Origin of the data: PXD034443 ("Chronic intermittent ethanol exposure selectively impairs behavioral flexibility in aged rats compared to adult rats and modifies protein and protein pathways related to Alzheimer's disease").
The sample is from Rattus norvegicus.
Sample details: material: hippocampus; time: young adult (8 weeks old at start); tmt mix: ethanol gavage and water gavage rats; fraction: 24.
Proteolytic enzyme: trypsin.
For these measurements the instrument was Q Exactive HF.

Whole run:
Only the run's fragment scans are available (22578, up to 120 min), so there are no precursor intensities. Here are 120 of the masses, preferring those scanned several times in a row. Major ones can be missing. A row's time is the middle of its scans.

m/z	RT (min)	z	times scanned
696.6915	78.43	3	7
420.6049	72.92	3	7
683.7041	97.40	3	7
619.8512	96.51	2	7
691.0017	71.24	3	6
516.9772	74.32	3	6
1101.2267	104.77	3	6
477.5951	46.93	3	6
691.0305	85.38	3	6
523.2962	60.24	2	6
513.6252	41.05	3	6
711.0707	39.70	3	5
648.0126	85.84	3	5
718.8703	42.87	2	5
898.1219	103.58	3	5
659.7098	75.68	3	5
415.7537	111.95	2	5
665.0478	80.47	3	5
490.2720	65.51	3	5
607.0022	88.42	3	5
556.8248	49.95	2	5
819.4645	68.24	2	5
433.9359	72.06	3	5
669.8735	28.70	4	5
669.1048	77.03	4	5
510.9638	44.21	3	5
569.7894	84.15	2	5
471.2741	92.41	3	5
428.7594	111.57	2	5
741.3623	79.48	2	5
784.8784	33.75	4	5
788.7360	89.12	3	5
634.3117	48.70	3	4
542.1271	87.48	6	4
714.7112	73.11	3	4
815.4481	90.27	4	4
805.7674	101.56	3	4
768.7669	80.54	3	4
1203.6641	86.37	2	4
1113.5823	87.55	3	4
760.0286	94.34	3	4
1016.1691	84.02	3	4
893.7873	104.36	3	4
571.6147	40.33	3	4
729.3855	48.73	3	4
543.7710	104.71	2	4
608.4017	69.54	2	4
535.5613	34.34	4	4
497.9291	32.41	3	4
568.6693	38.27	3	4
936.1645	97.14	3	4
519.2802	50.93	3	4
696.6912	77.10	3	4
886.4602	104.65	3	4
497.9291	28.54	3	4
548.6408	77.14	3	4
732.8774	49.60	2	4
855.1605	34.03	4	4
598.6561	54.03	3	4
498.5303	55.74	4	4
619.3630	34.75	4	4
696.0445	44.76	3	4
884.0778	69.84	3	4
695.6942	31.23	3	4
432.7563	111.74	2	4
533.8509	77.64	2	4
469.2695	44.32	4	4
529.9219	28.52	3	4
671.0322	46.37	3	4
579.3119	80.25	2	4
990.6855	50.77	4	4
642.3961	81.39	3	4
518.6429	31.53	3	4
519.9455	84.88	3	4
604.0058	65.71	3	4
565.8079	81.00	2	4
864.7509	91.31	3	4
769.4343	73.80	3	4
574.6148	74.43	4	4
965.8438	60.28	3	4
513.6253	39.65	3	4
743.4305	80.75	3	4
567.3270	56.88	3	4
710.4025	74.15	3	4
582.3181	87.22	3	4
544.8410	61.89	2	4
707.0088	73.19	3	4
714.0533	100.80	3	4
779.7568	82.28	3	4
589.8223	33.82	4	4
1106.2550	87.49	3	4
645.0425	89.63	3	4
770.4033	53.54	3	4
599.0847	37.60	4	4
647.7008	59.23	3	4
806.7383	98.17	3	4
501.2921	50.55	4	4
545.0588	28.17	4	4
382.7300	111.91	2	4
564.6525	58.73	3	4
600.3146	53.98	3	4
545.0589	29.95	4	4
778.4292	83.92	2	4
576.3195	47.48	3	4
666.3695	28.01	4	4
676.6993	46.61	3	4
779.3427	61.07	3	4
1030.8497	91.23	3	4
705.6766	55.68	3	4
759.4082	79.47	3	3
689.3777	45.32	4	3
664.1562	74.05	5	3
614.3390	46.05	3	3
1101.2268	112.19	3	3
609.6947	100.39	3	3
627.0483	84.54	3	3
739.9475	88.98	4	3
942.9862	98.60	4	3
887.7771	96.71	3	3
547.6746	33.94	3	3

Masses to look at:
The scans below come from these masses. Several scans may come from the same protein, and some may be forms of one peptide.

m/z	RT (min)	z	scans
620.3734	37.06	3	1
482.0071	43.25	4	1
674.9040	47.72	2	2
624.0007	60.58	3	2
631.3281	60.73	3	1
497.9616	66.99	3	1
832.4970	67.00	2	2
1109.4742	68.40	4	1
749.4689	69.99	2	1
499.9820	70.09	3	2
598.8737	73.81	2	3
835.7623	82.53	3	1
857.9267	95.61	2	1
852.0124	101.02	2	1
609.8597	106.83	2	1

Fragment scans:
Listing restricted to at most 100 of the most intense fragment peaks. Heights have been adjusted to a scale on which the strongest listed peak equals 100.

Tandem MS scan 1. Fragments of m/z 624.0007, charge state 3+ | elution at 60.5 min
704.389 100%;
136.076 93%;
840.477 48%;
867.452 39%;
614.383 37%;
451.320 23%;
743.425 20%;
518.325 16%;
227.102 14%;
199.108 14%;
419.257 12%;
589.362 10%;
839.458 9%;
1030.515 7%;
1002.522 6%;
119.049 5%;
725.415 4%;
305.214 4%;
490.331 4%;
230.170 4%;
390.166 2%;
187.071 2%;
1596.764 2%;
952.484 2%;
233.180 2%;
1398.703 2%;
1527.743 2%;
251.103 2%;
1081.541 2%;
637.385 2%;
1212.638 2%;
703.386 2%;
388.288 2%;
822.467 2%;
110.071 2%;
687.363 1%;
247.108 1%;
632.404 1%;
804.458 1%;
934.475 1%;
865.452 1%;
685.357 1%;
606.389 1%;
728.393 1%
Putative peptide: (tmtpro)-NVADYYPEYK(tmtpro) [99%]
Peaks accounted for: y1 at 451.320; y2 at 614.383; y3 at 743.425; y4 at 840.477; b1 at 419.257; b2 at 518.325; b3 at 589.362; b4 at 704.389; b5 at 867.452; b6 at 1030.515; y3-H2O at 725.415; y4-H2O at 822.467; b4-NH3 at 687.363; a2 at 490.331; a5 at 839.458; a6 at 1002.522; int AD at 187.071; int PE-CO at 199.108; int PE at 227.102; int YPE at 390.166; immonium Y at 136.076; intact tag at 305.214

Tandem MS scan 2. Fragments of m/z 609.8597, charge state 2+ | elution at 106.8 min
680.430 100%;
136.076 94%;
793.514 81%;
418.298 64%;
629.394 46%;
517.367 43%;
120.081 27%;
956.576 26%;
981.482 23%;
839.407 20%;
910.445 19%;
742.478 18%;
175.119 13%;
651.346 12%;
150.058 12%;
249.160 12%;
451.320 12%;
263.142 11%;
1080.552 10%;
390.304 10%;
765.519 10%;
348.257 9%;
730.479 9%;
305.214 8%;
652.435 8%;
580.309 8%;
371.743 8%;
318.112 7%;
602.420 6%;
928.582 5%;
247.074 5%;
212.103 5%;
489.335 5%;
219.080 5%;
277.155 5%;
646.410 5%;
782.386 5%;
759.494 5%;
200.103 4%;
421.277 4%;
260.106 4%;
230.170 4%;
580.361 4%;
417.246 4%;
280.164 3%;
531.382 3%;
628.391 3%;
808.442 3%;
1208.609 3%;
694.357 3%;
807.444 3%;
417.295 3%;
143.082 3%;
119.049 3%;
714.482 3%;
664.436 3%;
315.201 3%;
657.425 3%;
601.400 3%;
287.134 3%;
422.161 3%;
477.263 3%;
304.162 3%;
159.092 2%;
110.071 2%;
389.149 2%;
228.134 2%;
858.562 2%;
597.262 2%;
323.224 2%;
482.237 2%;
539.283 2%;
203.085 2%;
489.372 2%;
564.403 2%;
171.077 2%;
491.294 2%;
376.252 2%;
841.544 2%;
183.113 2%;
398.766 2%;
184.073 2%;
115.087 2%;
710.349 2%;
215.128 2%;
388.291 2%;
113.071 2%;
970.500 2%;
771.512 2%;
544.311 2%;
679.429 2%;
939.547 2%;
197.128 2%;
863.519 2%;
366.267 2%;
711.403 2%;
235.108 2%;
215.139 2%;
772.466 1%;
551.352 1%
Putative peptide: (tmtpro)-LVYLYLM [95%]
Peaks accounted for: y1 at 150.058; y2 at 263.142; b1 at 418.298; b2 at 517.367; b3 at 680.430; b4 at 793.514; b5 at 956.576; a1 at 390.304; a2 at 489.372; a3 at 652.435; a4 at 765.519; a5 at 928.582; int YL-CO at 249.160; int YL at 277.155; int VYLY at 539.283; immonium Y at 136.076; intact tag at 305.214

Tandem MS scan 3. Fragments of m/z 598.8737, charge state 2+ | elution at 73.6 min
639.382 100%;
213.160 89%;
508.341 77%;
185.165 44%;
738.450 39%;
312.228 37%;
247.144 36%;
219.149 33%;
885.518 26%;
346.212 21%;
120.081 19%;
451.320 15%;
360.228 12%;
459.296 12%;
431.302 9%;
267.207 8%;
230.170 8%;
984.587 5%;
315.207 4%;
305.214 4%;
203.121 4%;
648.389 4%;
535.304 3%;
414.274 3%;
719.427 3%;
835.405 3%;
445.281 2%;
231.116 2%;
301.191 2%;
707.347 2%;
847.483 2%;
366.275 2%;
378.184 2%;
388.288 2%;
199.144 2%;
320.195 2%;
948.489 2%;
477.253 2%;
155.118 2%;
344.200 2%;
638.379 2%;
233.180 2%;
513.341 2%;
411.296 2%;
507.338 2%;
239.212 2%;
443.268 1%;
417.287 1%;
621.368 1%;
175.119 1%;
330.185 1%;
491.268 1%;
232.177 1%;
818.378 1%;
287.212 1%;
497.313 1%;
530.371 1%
Putative peptide: VLVFVMGK(tmtpro) [99%]
Peaks accounted for: y1 at 451.320; y2 at 508.341; y3 at 639.382; y4 at 738.450; y5 at 885.518; y5 2+ at 443.268; y6 at 984.587; b2 at 213.160; b3 at 312.228; b4 at 459.296; y3-H2O at 621.368; a2 at 185.165; a4 at 431.302; int VM-CO at 203.121; int VF-CO at 219.149; int VM at 231.116; int VF at 247.144; int VFV at 346.212; int LVF at 360.228; int FVM at 378.184; int VFVM at 477.253; immonium F at 120.081; intact tag at 305.214

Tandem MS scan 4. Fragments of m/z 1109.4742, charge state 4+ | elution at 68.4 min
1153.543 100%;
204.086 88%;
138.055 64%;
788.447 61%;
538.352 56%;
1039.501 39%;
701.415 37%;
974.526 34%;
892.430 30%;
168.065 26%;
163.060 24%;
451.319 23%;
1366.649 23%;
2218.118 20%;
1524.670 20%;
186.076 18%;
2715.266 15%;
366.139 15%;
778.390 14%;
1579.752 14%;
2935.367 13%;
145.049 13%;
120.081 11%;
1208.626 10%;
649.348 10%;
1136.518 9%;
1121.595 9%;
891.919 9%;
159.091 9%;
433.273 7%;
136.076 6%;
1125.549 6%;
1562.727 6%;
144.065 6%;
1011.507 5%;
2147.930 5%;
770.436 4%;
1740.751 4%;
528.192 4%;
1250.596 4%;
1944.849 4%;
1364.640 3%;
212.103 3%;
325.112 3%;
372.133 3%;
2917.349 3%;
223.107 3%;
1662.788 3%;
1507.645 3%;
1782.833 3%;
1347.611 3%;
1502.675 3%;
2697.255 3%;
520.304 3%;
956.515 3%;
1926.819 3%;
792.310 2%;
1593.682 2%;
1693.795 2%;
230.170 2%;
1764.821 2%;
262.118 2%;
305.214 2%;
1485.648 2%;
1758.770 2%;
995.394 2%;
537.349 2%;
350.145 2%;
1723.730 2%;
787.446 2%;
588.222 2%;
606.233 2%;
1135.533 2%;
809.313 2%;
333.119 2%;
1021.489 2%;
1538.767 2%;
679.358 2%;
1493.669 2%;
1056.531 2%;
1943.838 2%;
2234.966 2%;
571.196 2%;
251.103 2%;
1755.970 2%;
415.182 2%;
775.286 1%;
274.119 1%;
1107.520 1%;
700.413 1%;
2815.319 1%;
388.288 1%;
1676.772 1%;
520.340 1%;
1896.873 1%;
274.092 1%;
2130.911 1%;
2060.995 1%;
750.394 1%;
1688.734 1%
Putative peptide: (tmtpro)-QSEENFNPN(HexNAc2Hex8)C(cam)SFWSYSK(tmtpro) [90%]
Peaks accounted for: y1 at 451.319; y2 at 538.352; y3 at 701.415; y4 at 788.447; y5 at 974.526; y6 at 1121.595; y7 at 1208.626; y10 at 1579.752; y11 at 1693.795; b1 at 433.273; b2 at 520.304; b3 at 649.348; b4 at 778.390; b5 at 892.430; b6 at 1039.501; b7 at 1153.543; b8 at 1250.596; b9 at 1364.640; b10 at 1524.670; b12 at 1758.770; b13 at 1944.849; y2-H2O at 520.340; y4-H2O at 770.436; y5-H2O at 956.515; y10-NH3 at 1562.727; y11-NH3 at 1676.772; b6-H2O at 1021.489; b7-H2O at 1135.533; b7-NH3 at 1136.518; b9-NH3 at 1347.611; b10-NH3 at 1507.645; b11-H2O at 1593.682; b12-H2O at 1740.751; a4 at 750.394; a6 at 1011.507; a7 at 1125.549; ox HexNAc fragment at 138.055; ox HexNAc fragment at 144.065; ox HexNAc-2H2O at 168.065; ox HexNAc-H2O at 186.076; ox HexNAc at 204.086; ox HexHexNAc at 366.139; ox Hex2HexNAc at 528.192; Y0 2+ at 1366.649; Y1 at 2935.367; int NP at 212.103; int SY-CO at 223.107; int SY at 251.103; int NF at 262.118; int WS at 274.119; int PNC(cam) at 372.133; int PNC(cam)SF at 606.233; int PNC(cam)SFW at 792.310; immonium F at 120.081; immonium Y at 136.076; immonium W at 159.091; intact tag at 305.214

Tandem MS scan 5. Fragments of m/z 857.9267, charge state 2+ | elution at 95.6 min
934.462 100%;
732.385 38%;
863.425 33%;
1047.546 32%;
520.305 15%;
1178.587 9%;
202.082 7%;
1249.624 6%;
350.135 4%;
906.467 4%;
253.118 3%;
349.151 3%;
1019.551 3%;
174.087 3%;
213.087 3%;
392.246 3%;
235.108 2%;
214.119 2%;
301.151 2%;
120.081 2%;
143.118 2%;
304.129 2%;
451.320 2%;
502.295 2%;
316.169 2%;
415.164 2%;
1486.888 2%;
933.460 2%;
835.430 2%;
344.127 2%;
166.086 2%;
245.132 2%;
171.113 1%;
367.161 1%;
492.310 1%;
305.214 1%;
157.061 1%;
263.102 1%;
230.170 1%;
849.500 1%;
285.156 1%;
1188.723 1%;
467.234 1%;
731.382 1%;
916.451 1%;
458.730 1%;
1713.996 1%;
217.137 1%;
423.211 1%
Putative peptide: (tmtpro)-SQPDMAIMAVNSF [99%]
Peaks accounted for: y1 at 166.086; y2 at 253.118; y3 at 367.161; b1 at 392.246; b2 at 520.305; b4 at 732.385; b5 at 863.425; b6 at 934.462; b7 at 1047.546; b8 at 1178.587; b9 at 1249.624; y2-H2O at 235.108; y3-H2O at 349.151; y3-NH3 at 350.135; b2-H2O at 502.295; b6-H2O at 916.451; a2 at 492.310; a5 at 835.430; a6 at 906.467; a7 at 1019.551; int AV-CO at 143.118; int AV at 171.113; int NS-CO at 174.087; int NS at 202.082; int PD at 213.087; int VN at 214.119; int IM-CO at 217.137; int IM at 245.132; int AVN at 285.156; int VNS at 301.151; int MAI at 316.169; int PDM at 344.127; int PDMA at 415.164; immonium F at 120.081; intact tag at 305.214

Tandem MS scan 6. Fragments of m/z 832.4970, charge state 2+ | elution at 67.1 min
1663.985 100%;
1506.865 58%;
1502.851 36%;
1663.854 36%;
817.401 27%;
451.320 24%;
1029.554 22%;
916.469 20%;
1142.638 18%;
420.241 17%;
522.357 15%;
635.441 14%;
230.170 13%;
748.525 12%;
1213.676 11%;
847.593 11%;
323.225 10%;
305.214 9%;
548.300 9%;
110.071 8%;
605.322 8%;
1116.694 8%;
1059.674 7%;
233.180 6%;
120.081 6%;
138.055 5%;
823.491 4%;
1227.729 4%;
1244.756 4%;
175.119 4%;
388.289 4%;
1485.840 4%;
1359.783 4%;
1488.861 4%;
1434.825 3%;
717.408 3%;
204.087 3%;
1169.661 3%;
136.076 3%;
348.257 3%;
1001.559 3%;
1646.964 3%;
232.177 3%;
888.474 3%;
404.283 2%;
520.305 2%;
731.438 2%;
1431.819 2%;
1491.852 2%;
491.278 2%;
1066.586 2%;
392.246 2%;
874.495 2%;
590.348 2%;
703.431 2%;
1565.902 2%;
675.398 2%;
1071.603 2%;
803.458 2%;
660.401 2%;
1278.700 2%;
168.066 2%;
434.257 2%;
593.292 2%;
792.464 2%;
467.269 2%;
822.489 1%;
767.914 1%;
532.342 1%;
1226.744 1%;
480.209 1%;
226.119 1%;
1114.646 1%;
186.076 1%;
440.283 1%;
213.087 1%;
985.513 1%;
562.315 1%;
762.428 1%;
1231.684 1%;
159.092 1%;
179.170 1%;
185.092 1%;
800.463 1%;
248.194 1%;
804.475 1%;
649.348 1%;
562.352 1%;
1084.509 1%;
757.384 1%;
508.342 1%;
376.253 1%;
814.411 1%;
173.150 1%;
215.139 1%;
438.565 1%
Putative peptide: (tmtpro)-DQGPDVLLAK(tmtpro) [99%]
Peaks accounted for: y1 at 451.320; y2 at 522.357; y3 at 635.441; y4 at 748.525; y5 at 847.593; y7 at 1059.674; y8 at 1116.694; y9 at 1244.756; b1 at 420.241; b2 at 548.300; b3 at 605.322; b5 at 817.401; b6 at 916.469; b7 at 1029.554; b8 at 1142.638; b9 at 1213.676; y9-H2O at 1226.744; y9-NH3 at 1227.729; a1 at 392.246; a2 at 520.305; a6 at 888.474; a7 at 1001.559; a8 at 1114.646; p-H2O 2+ at 823.491; p at 1663.985; intact tag at 305.214

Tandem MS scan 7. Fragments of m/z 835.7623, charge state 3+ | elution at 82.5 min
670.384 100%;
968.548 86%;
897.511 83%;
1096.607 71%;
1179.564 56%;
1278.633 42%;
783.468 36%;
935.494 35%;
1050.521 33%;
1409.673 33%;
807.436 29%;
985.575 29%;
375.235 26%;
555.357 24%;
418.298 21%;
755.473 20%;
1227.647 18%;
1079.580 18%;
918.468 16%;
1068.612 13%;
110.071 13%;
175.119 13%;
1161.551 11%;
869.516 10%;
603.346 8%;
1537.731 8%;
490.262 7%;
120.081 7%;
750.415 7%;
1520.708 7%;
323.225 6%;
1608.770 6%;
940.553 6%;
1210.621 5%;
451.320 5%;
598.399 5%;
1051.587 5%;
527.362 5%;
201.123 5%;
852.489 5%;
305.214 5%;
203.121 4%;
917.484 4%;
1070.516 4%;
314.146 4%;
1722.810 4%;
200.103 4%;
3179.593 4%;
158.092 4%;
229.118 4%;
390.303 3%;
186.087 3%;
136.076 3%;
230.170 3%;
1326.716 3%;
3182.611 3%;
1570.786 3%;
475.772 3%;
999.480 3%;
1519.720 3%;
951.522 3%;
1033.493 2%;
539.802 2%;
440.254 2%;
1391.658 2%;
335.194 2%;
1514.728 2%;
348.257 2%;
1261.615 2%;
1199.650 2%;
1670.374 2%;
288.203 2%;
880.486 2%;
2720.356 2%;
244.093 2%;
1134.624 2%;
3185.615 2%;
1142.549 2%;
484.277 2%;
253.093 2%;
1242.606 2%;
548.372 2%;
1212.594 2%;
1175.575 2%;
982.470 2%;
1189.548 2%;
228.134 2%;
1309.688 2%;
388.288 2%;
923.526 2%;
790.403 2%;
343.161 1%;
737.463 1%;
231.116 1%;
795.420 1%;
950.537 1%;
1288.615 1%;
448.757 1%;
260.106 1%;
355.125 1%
Putative peptide: (tmtpro)-LHDINAQMVEDQGFLDSLR [99%]
Peaks accounted for: y1 at 175.119; y2 at 288.203; y3 at 375.235; y4 at 490.262; y5 at 603.346; y6 at 750.415; y7 at 807.436; y8 at 935.494; y9 at 1050.521; y10 at 1179.564; y11 at 1278.633; y12 at 1409.673; y13 at 1537.731; y14 at 1608.770; y15 at 1722.810; b1 at 418.298; b2 at 555.357; b3 at 670.384; b4 at 783.468; b5 at 897.511; b6 at 968.548; b7 at 1096.607; b8 at 1227.647; b9 at 1326.716; b11 at 1570.786; y1-NH3 at 158.092; y7-NH3 at 790.403; y8-H2O at 917.484; y9-NH3 at 1033.493; y10-H2O at 1161.551; y11-NH3 at 1261.615; y12-H2O at 1391.658; y13-H2O at 1519.720; y13-NH3 at 1520.708; b5-NH3 at 880.486; b5-H2O 2+ at 440.254; b6-H2O at 950.537; b6-NH3 at 951.522; b6-H2O 2+ at 475.772; b7-NH3 at 1079.580; b7-H2O 2+ at 539.802; b8-NH3 at 1210.621; b9-NH3 at 1309.688; a1 at 390.303; a2 at 527.362; a4 at 755.473; a5 at 869.516; a6 at 940.553; a7 at 1068.612; a8 at 1199.650; int NA at 186.087; int AQ at 200.103; int SL at 201.123; int MV-CO at 203.121; int IN at 228.134; int DI at 229.118; int MV at 231.116; int DQ at 244.093; int HD at 253.093; int QM at 260.106; int NAQ at 314.146; int DIN at 343.161; immonium H at 110.071; immonium F at 120.081; intact tag at 305.214

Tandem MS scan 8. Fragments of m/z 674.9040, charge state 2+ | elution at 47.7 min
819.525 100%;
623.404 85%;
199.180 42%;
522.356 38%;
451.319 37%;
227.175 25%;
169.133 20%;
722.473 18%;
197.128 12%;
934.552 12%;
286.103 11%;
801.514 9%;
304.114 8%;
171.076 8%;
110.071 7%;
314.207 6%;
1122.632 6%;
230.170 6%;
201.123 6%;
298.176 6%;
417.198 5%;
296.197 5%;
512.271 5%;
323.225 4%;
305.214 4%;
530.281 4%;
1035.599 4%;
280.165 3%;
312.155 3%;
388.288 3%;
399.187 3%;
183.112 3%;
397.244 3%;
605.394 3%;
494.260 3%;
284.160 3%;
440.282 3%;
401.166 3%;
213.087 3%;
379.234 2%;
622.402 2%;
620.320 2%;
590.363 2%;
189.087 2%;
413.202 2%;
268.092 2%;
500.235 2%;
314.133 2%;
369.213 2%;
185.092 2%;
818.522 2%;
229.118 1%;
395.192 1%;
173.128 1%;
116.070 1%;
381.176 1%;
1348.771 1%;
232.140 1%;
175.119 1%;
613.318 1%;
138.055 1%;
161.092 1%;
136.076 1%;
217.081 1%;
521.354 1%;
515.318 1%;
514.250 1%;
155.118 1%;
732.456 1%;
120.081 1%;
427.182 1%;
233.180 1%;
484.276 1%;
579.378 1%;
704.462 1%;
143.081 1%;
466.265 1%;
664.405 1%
Putative peptide: LLSTDPVTAK(tmtpro) [99%]
Peaks accounted for: y1 at 451.319; y2 at 522.356; y3 at 623.404; y4 at 722.473; y5 at 819.525; y6 at 934.552; y7 at 1035.599; y8 at 1122.632; b2 at 227.175; b3 at 314.207; b5 at 530.281; y3-H2O at 605.394; y4-H2O at 704.462; y5-H2O at 801.514; b3-H2O at 296.197; b4-H2O at 397.244; b5-H2O at 512.271; a2 at 199.180; int ST-CO at 161.092; int PV-CO at 169.133; int ST-H2O at 171.076; int LS-CO at 173.128; int LS-H2O at 183.112; int DP-CO at 185.092; int ST at 189.087; int PV at 197.128; int LS at 201.123; int DP at 213.087; int TD at 217.081; int PVT-H2O at 280.165; int STD-H2O at 286.103; int PVT at 298.176; int STD at 304.114; int DPV at 312.155; int TDP at 314.133; int PVTA at 369.213; int STDP at 401.166; int TDPV at 413.202; int LSTD at 417.198; intact tag at 305.214

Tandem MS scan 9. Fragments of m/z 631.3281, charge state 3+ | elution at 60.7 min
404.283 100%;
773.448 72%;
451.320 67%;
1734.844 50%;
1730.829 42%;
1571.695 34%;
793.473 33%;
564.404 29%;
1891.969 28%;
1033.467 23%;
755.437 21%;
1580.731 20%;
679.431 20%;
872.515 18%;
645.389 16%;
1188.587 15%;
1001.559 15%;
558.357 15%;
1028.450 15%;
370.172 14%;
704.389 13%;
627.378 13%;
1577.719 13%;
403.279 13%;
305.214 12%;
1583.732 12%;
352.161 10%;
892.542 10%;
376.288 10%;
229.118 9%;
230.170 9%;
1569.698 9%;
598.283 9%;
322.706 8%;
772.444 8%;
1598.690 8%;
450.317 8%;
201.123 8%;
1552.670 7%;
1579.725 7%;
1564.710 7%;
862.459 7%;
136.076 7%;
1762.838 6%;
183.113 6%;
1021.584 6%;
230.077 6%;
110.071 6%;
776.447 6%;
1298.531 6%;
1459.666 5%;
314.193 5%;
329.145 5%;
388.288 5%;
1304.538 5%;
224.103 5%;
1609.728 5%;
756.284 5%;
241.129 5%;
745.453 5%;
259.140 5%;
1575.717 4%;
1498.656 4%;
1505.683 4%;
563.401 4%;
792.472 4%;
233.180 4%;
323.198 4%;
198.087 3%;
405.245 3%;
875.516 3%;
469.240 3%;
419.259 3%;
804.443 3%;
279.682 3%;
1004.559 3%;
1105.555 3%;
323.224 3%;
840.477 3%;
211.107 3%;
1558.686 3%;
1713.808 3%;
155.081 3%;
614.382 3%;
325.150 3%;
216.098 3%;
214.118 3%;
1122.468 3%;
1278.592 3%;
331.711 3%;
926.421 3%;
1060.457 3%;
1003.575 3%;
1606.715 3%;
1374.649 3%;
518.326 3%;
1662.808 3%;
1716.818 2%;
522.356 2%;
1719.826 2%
Putative peptide: (tmtpro)-NVADYYPEYK(tmtpro) with a sodium ion in place of a proton (+21.982 Da) (unlocalised) [40%]
Peaks accounted for: y1 at 451.320; y2 at 614.382; y4 at 862.459; y6 at 1188.587; y8 at 1374.649; b1 at 419.259; b2 at 518.326; b4 at 704.389; b8 at 1278.592; p at 1891.969; immonium Y at 136.076; intact tag at 305.214

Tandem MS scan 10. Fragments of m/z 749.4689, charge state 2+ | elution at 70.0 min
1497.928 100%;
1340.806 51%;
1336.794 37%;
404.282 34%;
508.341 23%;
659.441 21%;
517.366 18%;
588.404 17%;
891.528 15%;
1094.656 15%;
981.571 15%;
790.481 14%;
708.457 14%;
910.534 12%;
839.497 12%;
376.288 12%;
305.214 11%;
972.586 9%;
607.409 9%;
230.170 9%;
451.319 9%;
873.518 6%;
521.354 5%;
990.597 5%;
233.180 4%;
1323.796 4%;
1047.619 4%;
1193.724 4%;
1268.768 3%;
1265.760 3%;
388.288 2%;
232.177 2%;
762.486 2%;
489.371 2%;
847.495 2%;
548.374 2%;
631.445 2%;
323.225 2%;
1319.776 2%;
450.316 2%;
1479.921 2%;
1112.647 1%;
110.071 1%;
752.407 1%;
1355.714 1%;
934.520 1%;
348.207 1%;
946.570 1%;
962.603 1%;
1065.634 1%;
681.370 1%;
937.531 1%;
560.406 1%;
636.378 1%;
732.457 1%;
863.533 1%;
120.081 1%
Putative peptide: (tmtpro)-VIAAMTVGK(tmtpro) [99%]
Peaks accounted for: y1 at 451.319; y2 at 508.341; y3 at 607.409; y4 at 708.457; y5 at 839.497; y6 at 910.534; y7 at 981.571; y8 at 1094.656; b1 at 404.282; b2 at 517.366; b3 at 588.404; b4 at 659.441; b5 at 790.481; b6 at 891.528; b7 at 990.597; b8 at 1047.619; b6-H2O at 873.518; b7-H2O at 972.586; a1 at 376.288; a2 at 489.371; a3 at 560.406; a4 at 631.445; a5 at 762.486; a6 at 863.533; a7 at 962.603; p at 1497.928; intact tag at 305.214

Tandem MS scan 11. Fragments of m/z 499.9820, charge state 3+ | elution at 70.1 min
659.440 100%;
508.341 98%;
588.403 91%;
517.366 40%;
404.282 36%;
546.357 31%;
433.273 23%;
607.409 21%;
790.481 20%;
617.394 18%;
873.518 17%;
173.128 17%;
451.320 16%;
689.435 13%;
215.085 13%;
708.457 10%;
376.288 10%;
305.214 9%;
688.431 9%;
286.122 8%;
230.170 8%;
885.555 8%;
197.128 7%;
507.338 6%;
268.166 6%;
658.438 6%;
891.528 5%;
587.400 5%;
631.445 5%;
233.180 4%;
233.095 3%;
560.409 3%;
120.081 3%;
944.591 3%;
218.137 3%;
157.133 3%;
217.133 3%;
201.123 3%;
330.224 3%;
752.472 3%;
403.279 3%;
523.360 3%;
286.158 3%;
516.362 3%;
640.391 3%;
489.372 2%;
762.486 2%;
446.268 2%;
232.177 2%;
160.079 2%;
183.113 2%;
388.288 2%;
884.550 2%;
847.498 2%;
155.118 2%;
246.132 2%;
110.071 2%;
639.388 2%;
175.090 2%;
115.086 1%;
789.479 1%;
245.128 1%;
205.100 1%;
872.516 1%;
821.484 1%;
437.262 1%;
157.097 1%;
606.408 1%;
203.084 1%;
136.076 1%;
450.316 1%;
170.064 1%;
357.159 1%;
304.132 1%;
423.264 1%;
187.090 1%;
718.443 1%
The same neutral mass as scan 10, in a different charge state and at about the same time. Recurring here: that scan's b3, b4, b5, b6, y1, y2, y3 and y4.
Putative peptide: (tmtpro)-VIAAMTVGK(tmtpro) [99%]
Peaks accounted for: y1 at 451.320; y2 at 508.341; y3 at 607.409; y4 at 708.457; b1 at 404.282; b2 at 517.366; b3 at 588.403; b4 at 659.440; b5 at 790.481; b6 at 891.528; y5-H2O at 821.484; b6-H2O at 873.518; a1 at 376.288; a2 at 489.372; a3 at 560.409; a4 at 631.445; a5 at 762.486; int VG at 157.097; int TV-CO at 173.128; int AM-CO at 175.090; int TV-H2O at 183.113; int TV at 201.123; int AM at 203.084; int MT-CO at 205.100; int MT-H2O at 215.085; int MT at 233.095; int AMT-H2O at 286.122; int AMT at 304.132; intact tag at 305.214

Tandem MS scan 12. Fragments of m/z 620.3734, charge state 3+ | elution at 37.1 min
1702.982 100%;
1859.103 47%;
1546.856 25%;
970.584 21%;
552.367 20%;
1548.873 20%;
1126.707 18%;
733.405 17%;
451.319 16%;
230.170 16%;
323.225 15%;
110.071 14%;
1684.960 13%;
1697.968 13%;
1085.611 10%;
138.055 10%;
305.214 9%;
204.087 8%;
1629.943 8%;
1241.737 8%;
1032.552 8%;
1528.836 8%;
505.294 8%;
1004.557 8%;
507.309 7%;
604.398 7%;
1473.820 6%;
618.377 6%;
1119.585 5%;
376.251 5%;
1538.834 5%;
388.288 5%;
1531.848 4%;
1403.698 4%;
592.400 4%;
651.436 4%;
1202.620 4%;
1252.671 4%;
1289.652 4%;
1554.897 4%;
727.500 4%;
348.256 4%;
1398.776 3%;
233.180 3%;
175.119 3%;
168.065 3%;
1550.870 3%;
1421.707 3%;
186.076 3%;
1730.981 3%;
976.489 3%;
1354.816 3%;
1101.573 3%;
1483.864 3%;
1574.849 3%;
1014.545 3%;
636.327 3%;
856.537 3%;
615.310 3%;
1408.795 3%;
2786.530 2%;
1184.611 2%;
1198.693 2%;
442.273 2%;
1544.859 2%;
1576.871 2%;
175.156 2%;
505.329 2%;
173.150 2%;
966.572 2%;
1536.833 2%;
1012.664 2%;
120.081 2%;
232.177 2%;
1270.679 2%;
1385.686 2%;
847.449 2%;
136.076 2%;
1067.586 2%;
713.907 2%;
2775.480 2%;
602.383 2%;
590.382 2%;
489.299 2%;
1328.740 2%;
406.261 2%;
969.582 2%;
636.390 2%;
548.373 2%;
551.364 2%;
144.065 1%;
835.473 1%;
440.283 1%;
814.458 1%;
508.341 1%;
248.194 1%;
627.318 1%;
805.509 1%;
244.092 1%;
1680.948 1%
Putative peptide: (tmtpro)-AELN(deam)NEK(tmtpro)K(tmtpro) [99%]
Peaks accounted for: y1 at 451.319; y3 at 1012.664; y4 at 1126.707; y5 at 1241.737; y6 at 1354.816; y7 at 1483.864; b1 at 376.251; b2 at 505.294; b3 at 618.377; b4 at 733.405; b5 at 847.449; b6 at 976.489; b7 at 1408.795; a1 at 348.256; a3 at 590.382; p at 1859.103; intact tag at 305.214

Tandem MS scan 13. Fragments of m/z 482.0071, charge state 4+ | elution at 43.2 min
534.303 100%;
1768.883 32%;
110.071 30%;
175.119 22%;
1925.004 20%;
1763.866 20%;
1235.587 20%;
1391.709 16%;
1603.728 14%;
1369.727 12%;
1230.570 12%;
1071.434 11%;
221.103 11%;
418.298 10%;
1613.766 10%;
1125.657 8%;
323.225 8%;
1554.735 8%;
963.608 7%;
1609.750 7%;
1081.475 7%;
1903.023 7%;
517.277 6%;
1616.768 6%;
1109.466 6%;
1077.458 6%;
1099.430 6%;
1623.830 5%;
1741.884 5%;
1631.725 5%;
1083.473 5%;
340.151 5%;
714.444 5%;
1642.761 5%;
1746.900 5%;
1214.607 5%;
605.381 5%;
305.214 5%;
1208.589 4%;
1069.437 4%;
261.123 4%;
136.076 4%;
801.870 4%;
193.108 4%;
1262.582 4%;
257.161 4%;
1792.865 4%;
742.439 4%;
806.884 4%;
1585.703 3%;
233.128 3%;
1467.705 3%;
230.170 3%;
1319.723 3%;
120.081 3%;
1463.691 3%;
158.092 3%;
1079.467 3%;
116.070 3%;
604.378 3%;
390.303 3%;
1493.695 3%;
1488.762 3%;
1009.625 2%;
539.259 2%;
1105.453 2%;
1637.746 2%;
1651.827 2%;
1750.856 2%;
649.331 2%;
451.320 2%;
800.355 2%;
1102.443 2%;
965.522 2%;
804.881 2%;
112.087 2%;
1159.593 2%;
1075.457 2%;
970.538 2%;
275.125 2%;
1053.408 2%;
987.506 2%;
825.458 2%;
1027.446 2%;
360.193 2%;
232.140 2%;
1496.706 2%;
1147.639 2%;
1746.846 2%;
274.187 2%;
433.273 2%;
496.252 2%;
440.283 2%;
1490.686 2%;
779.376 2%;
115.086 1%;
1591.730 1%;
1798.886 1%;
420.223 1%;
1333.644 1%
Putative peptide: (tmtpro)-C(cam)LK(tmtpro)DEDPYVR plus a sodium ion in place of a proton (+21.982 Da), site not determined [90%]
Peaks accounted for: y1 at 175.119; y2 at 274.187; y4 at 534.303; y6 at 800.355; b4 at 1125.657; b6 at 1391.709; b7 at 1488.762; b8 at 1651.827; y1-NH3 at 158.092; y2-NH3 at 257.161; y3-NH3 at 420.223; y4-NH3 at 517.277; a8 at 1623.830; p at 1925.004; int PYV at 360.193; immonium R-NH3 at 112.087; immonium Y at 136.076; intact tag at 305.214

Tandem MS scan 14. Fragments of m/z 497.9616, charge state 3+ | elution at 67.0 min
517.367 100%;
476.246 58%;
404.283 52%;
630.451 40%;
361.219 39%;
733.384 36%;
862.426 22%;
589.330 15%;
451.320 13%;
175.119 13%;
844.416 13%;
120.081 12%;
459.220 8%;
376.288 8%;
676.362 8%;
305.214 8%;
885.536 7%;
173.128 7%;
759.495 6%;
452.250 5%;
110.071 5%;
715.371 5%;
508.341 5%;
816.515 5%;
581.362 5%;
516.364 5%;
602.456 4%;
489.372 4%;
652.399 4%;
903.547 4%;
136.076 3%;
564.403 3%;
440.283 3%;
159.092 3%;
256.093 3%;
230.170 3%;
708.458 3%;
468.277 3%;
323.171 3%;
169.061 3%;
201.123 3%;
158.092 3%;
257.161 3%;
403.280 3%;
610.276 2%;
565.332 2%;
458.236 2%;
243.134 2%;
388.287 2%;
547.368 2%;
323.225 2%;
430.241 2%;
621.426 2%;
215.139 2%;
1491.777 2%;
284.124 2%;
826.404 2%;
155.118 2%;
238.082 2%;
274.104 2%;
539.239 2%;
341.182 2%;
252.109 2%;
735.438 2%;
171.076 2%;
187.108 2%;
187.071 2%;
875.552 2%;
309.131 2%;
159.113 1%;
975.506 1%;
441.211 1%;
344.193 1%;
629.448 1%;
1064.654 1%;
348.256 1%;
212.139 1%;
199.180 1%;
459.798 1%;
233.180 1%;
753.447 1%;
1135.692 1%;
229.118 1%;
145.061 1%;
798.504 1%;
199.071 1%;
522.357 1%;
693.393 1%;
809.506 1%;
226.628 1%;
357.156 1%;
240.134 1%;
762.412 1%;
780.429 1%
Putative peptide: (tmtpro)-VLIEGSIN(deam)SVR [99%]
Peaks accounted for: y1 at 175.119; y3 at 361.219; y4 at 476.246; y5 at 589.330; y6 at 676.362; y7 at 733.384; y8 at 862.426; y9 at 975.506; b1 at 404.283; b2 at 517.367; b3 at 630.451; b4 at 759.495; b5 at 816.515; b6 at 903.547; y1-NH3 at 158.092; y2-NH3 at 257.161; y3-NH3 at 344.193; y4-H2O at 458.236; y4-NH3 at 459.220; y7-H2O at 715.371; y8-H2O at 844.416; b5-H2O at 798.504; b6-H2O at 885.536; a1 at 376.288; a2 at 489.372; a3 at 602.456; a6 at 875.552; int GS at 145.061; int SV-CO at 159.113; int EG-H2O at 169.061; int SI-CO at 173.128; int EG at 187.071; int SV at 187.108; int SI at 201.123; int IE-CO at 215.139; int IN(deam) at 229.118; int IE at 243.134; int EGS-H2O at 256.093; int EGS at 274.104; intact tag at 305.214

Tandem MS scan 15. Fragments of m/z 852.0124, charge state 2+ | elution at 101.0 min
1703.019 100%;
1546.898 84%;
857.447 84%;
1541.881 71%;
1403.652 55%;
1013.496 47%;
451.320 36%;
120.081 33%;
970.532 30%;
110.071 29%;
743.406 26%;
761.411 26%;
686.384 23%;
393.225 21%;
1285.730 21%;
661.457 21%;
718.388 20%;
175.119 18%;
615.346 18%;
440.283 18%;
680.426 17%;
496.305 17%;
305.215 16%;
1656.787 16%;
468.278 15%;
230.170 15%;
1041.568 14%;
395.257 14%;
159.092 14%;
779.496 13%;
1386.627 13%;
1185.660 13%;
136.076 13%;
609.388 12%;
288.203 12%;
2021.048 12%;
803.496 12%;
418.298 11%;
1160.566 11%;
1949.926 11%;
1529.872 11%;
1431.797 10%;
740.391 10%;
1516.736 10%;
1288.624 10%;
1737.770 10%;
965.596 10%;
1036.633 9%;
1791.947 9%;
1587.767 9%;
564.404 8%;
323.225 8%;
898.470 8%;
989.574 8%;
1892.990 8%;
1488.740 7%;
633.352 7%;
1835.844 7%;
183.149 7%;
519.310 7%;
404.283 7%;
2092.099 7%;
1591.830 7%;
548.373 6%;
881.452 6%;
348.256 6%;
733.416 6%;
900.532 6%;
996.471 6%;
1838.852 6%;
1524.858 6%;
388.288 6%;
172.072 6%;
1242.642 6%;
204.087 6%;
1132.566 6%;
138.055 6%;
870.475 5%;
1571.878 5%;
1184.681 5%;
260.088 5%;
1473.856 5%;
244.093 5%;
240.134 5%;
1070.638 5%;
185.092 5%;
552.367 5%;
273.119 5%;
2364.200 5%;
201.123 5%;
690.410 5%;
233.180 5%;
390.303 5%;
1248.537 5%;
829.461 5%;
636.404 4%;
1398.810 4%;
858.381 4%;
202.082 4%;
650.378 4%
Putative peptide: (tmtpro)-LTNGIWILAELR [90%]
Peaks accounted for: y1 at 175.119; y2 at 288.203; y7 at 900.532; y9 at 1070.638; y10 at 1184.681; y11 at 1285.730; b1 at 418.298; b4 at 690.410; b5 at 803.496; b6 at 989.574; a1 at 390.303; p at 1703.019; immonium W at 159.092; intact tag at 305.215

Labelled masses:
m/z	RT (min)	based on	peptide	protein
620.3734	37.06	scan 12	(tmtpro)-AELN(deam)NEK(tmtpro)K(tmtpro)	Ap2b1
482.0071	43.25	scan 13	(tmtpro)-C(cam)LK(tmtpro)DEDPYVR with a sodium ion in place of a proton (+21.982 Da) (unlocalised)	Ap2b1 (or a close relative)
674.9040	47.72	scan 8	LLSTDPVTAK(tmtpro)	Ap2b1
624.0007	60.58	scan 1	(tmtpro)-NVADYYPEYK(tmtpro)	Atp6v0d1
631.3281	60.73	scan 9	(tmtpro)-NVADYYPEYK(tmtpro) with a sodium ion in place of a proton (+21.982 Da) (unlocalised) (only a guess)	Atp6v0d1, if the peptide is right
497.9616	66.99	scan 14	(tmtpro)-VLIEGSIN(deam)SVR	Arpc4
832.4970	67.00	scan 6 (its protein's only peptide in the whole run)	(tmtpro)-DQGPDVLLAK(tmtpro)	Itih4 (rests on one peptide)
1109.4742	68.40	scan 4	(tmtpro)-QSEENFNPN(HexNAc2Hex8)C(cam)SFWSYSK(tmtpro)	Adgrl3
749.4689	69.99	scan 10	(tmtpro)-VIAAMTVGK(tmtpro)	Ap2b1
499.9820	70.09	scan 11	(tmtpro)-VIAAMTVGK(tmtpro)	Ap2b1
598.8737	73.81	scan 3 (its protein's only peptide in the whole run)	VLVFVMGK(tmtpro)	Pfn2 (rests on one peptide)
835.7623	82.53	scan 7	(tmtpro)-LHDINAQMVEDQGFLDSLR	Ap2b1
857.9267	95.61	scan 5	(tmtpro)-SQPDMAIMAVNSF	Ap2b1
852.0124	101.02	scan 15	(tmtpro)-LTNGIWILAELR	Ap2b1
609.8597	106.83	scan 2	(tmtpro)-LVYLYLM	Ap2b1 (or a close relative)

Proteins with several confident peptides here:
- Scans 2, 5, 7, 8, 10, 11, 12, 13 and 15: 8 peptides of AP-2 complex subunit beta (Ap2b1, P62944). These scans cover residues 20-27, 37-45, 68-74, 79-91, 129-138, 148-166, 529-538 and 893-904 of its 937 residues. 2 of the peptides could also come from a close relative.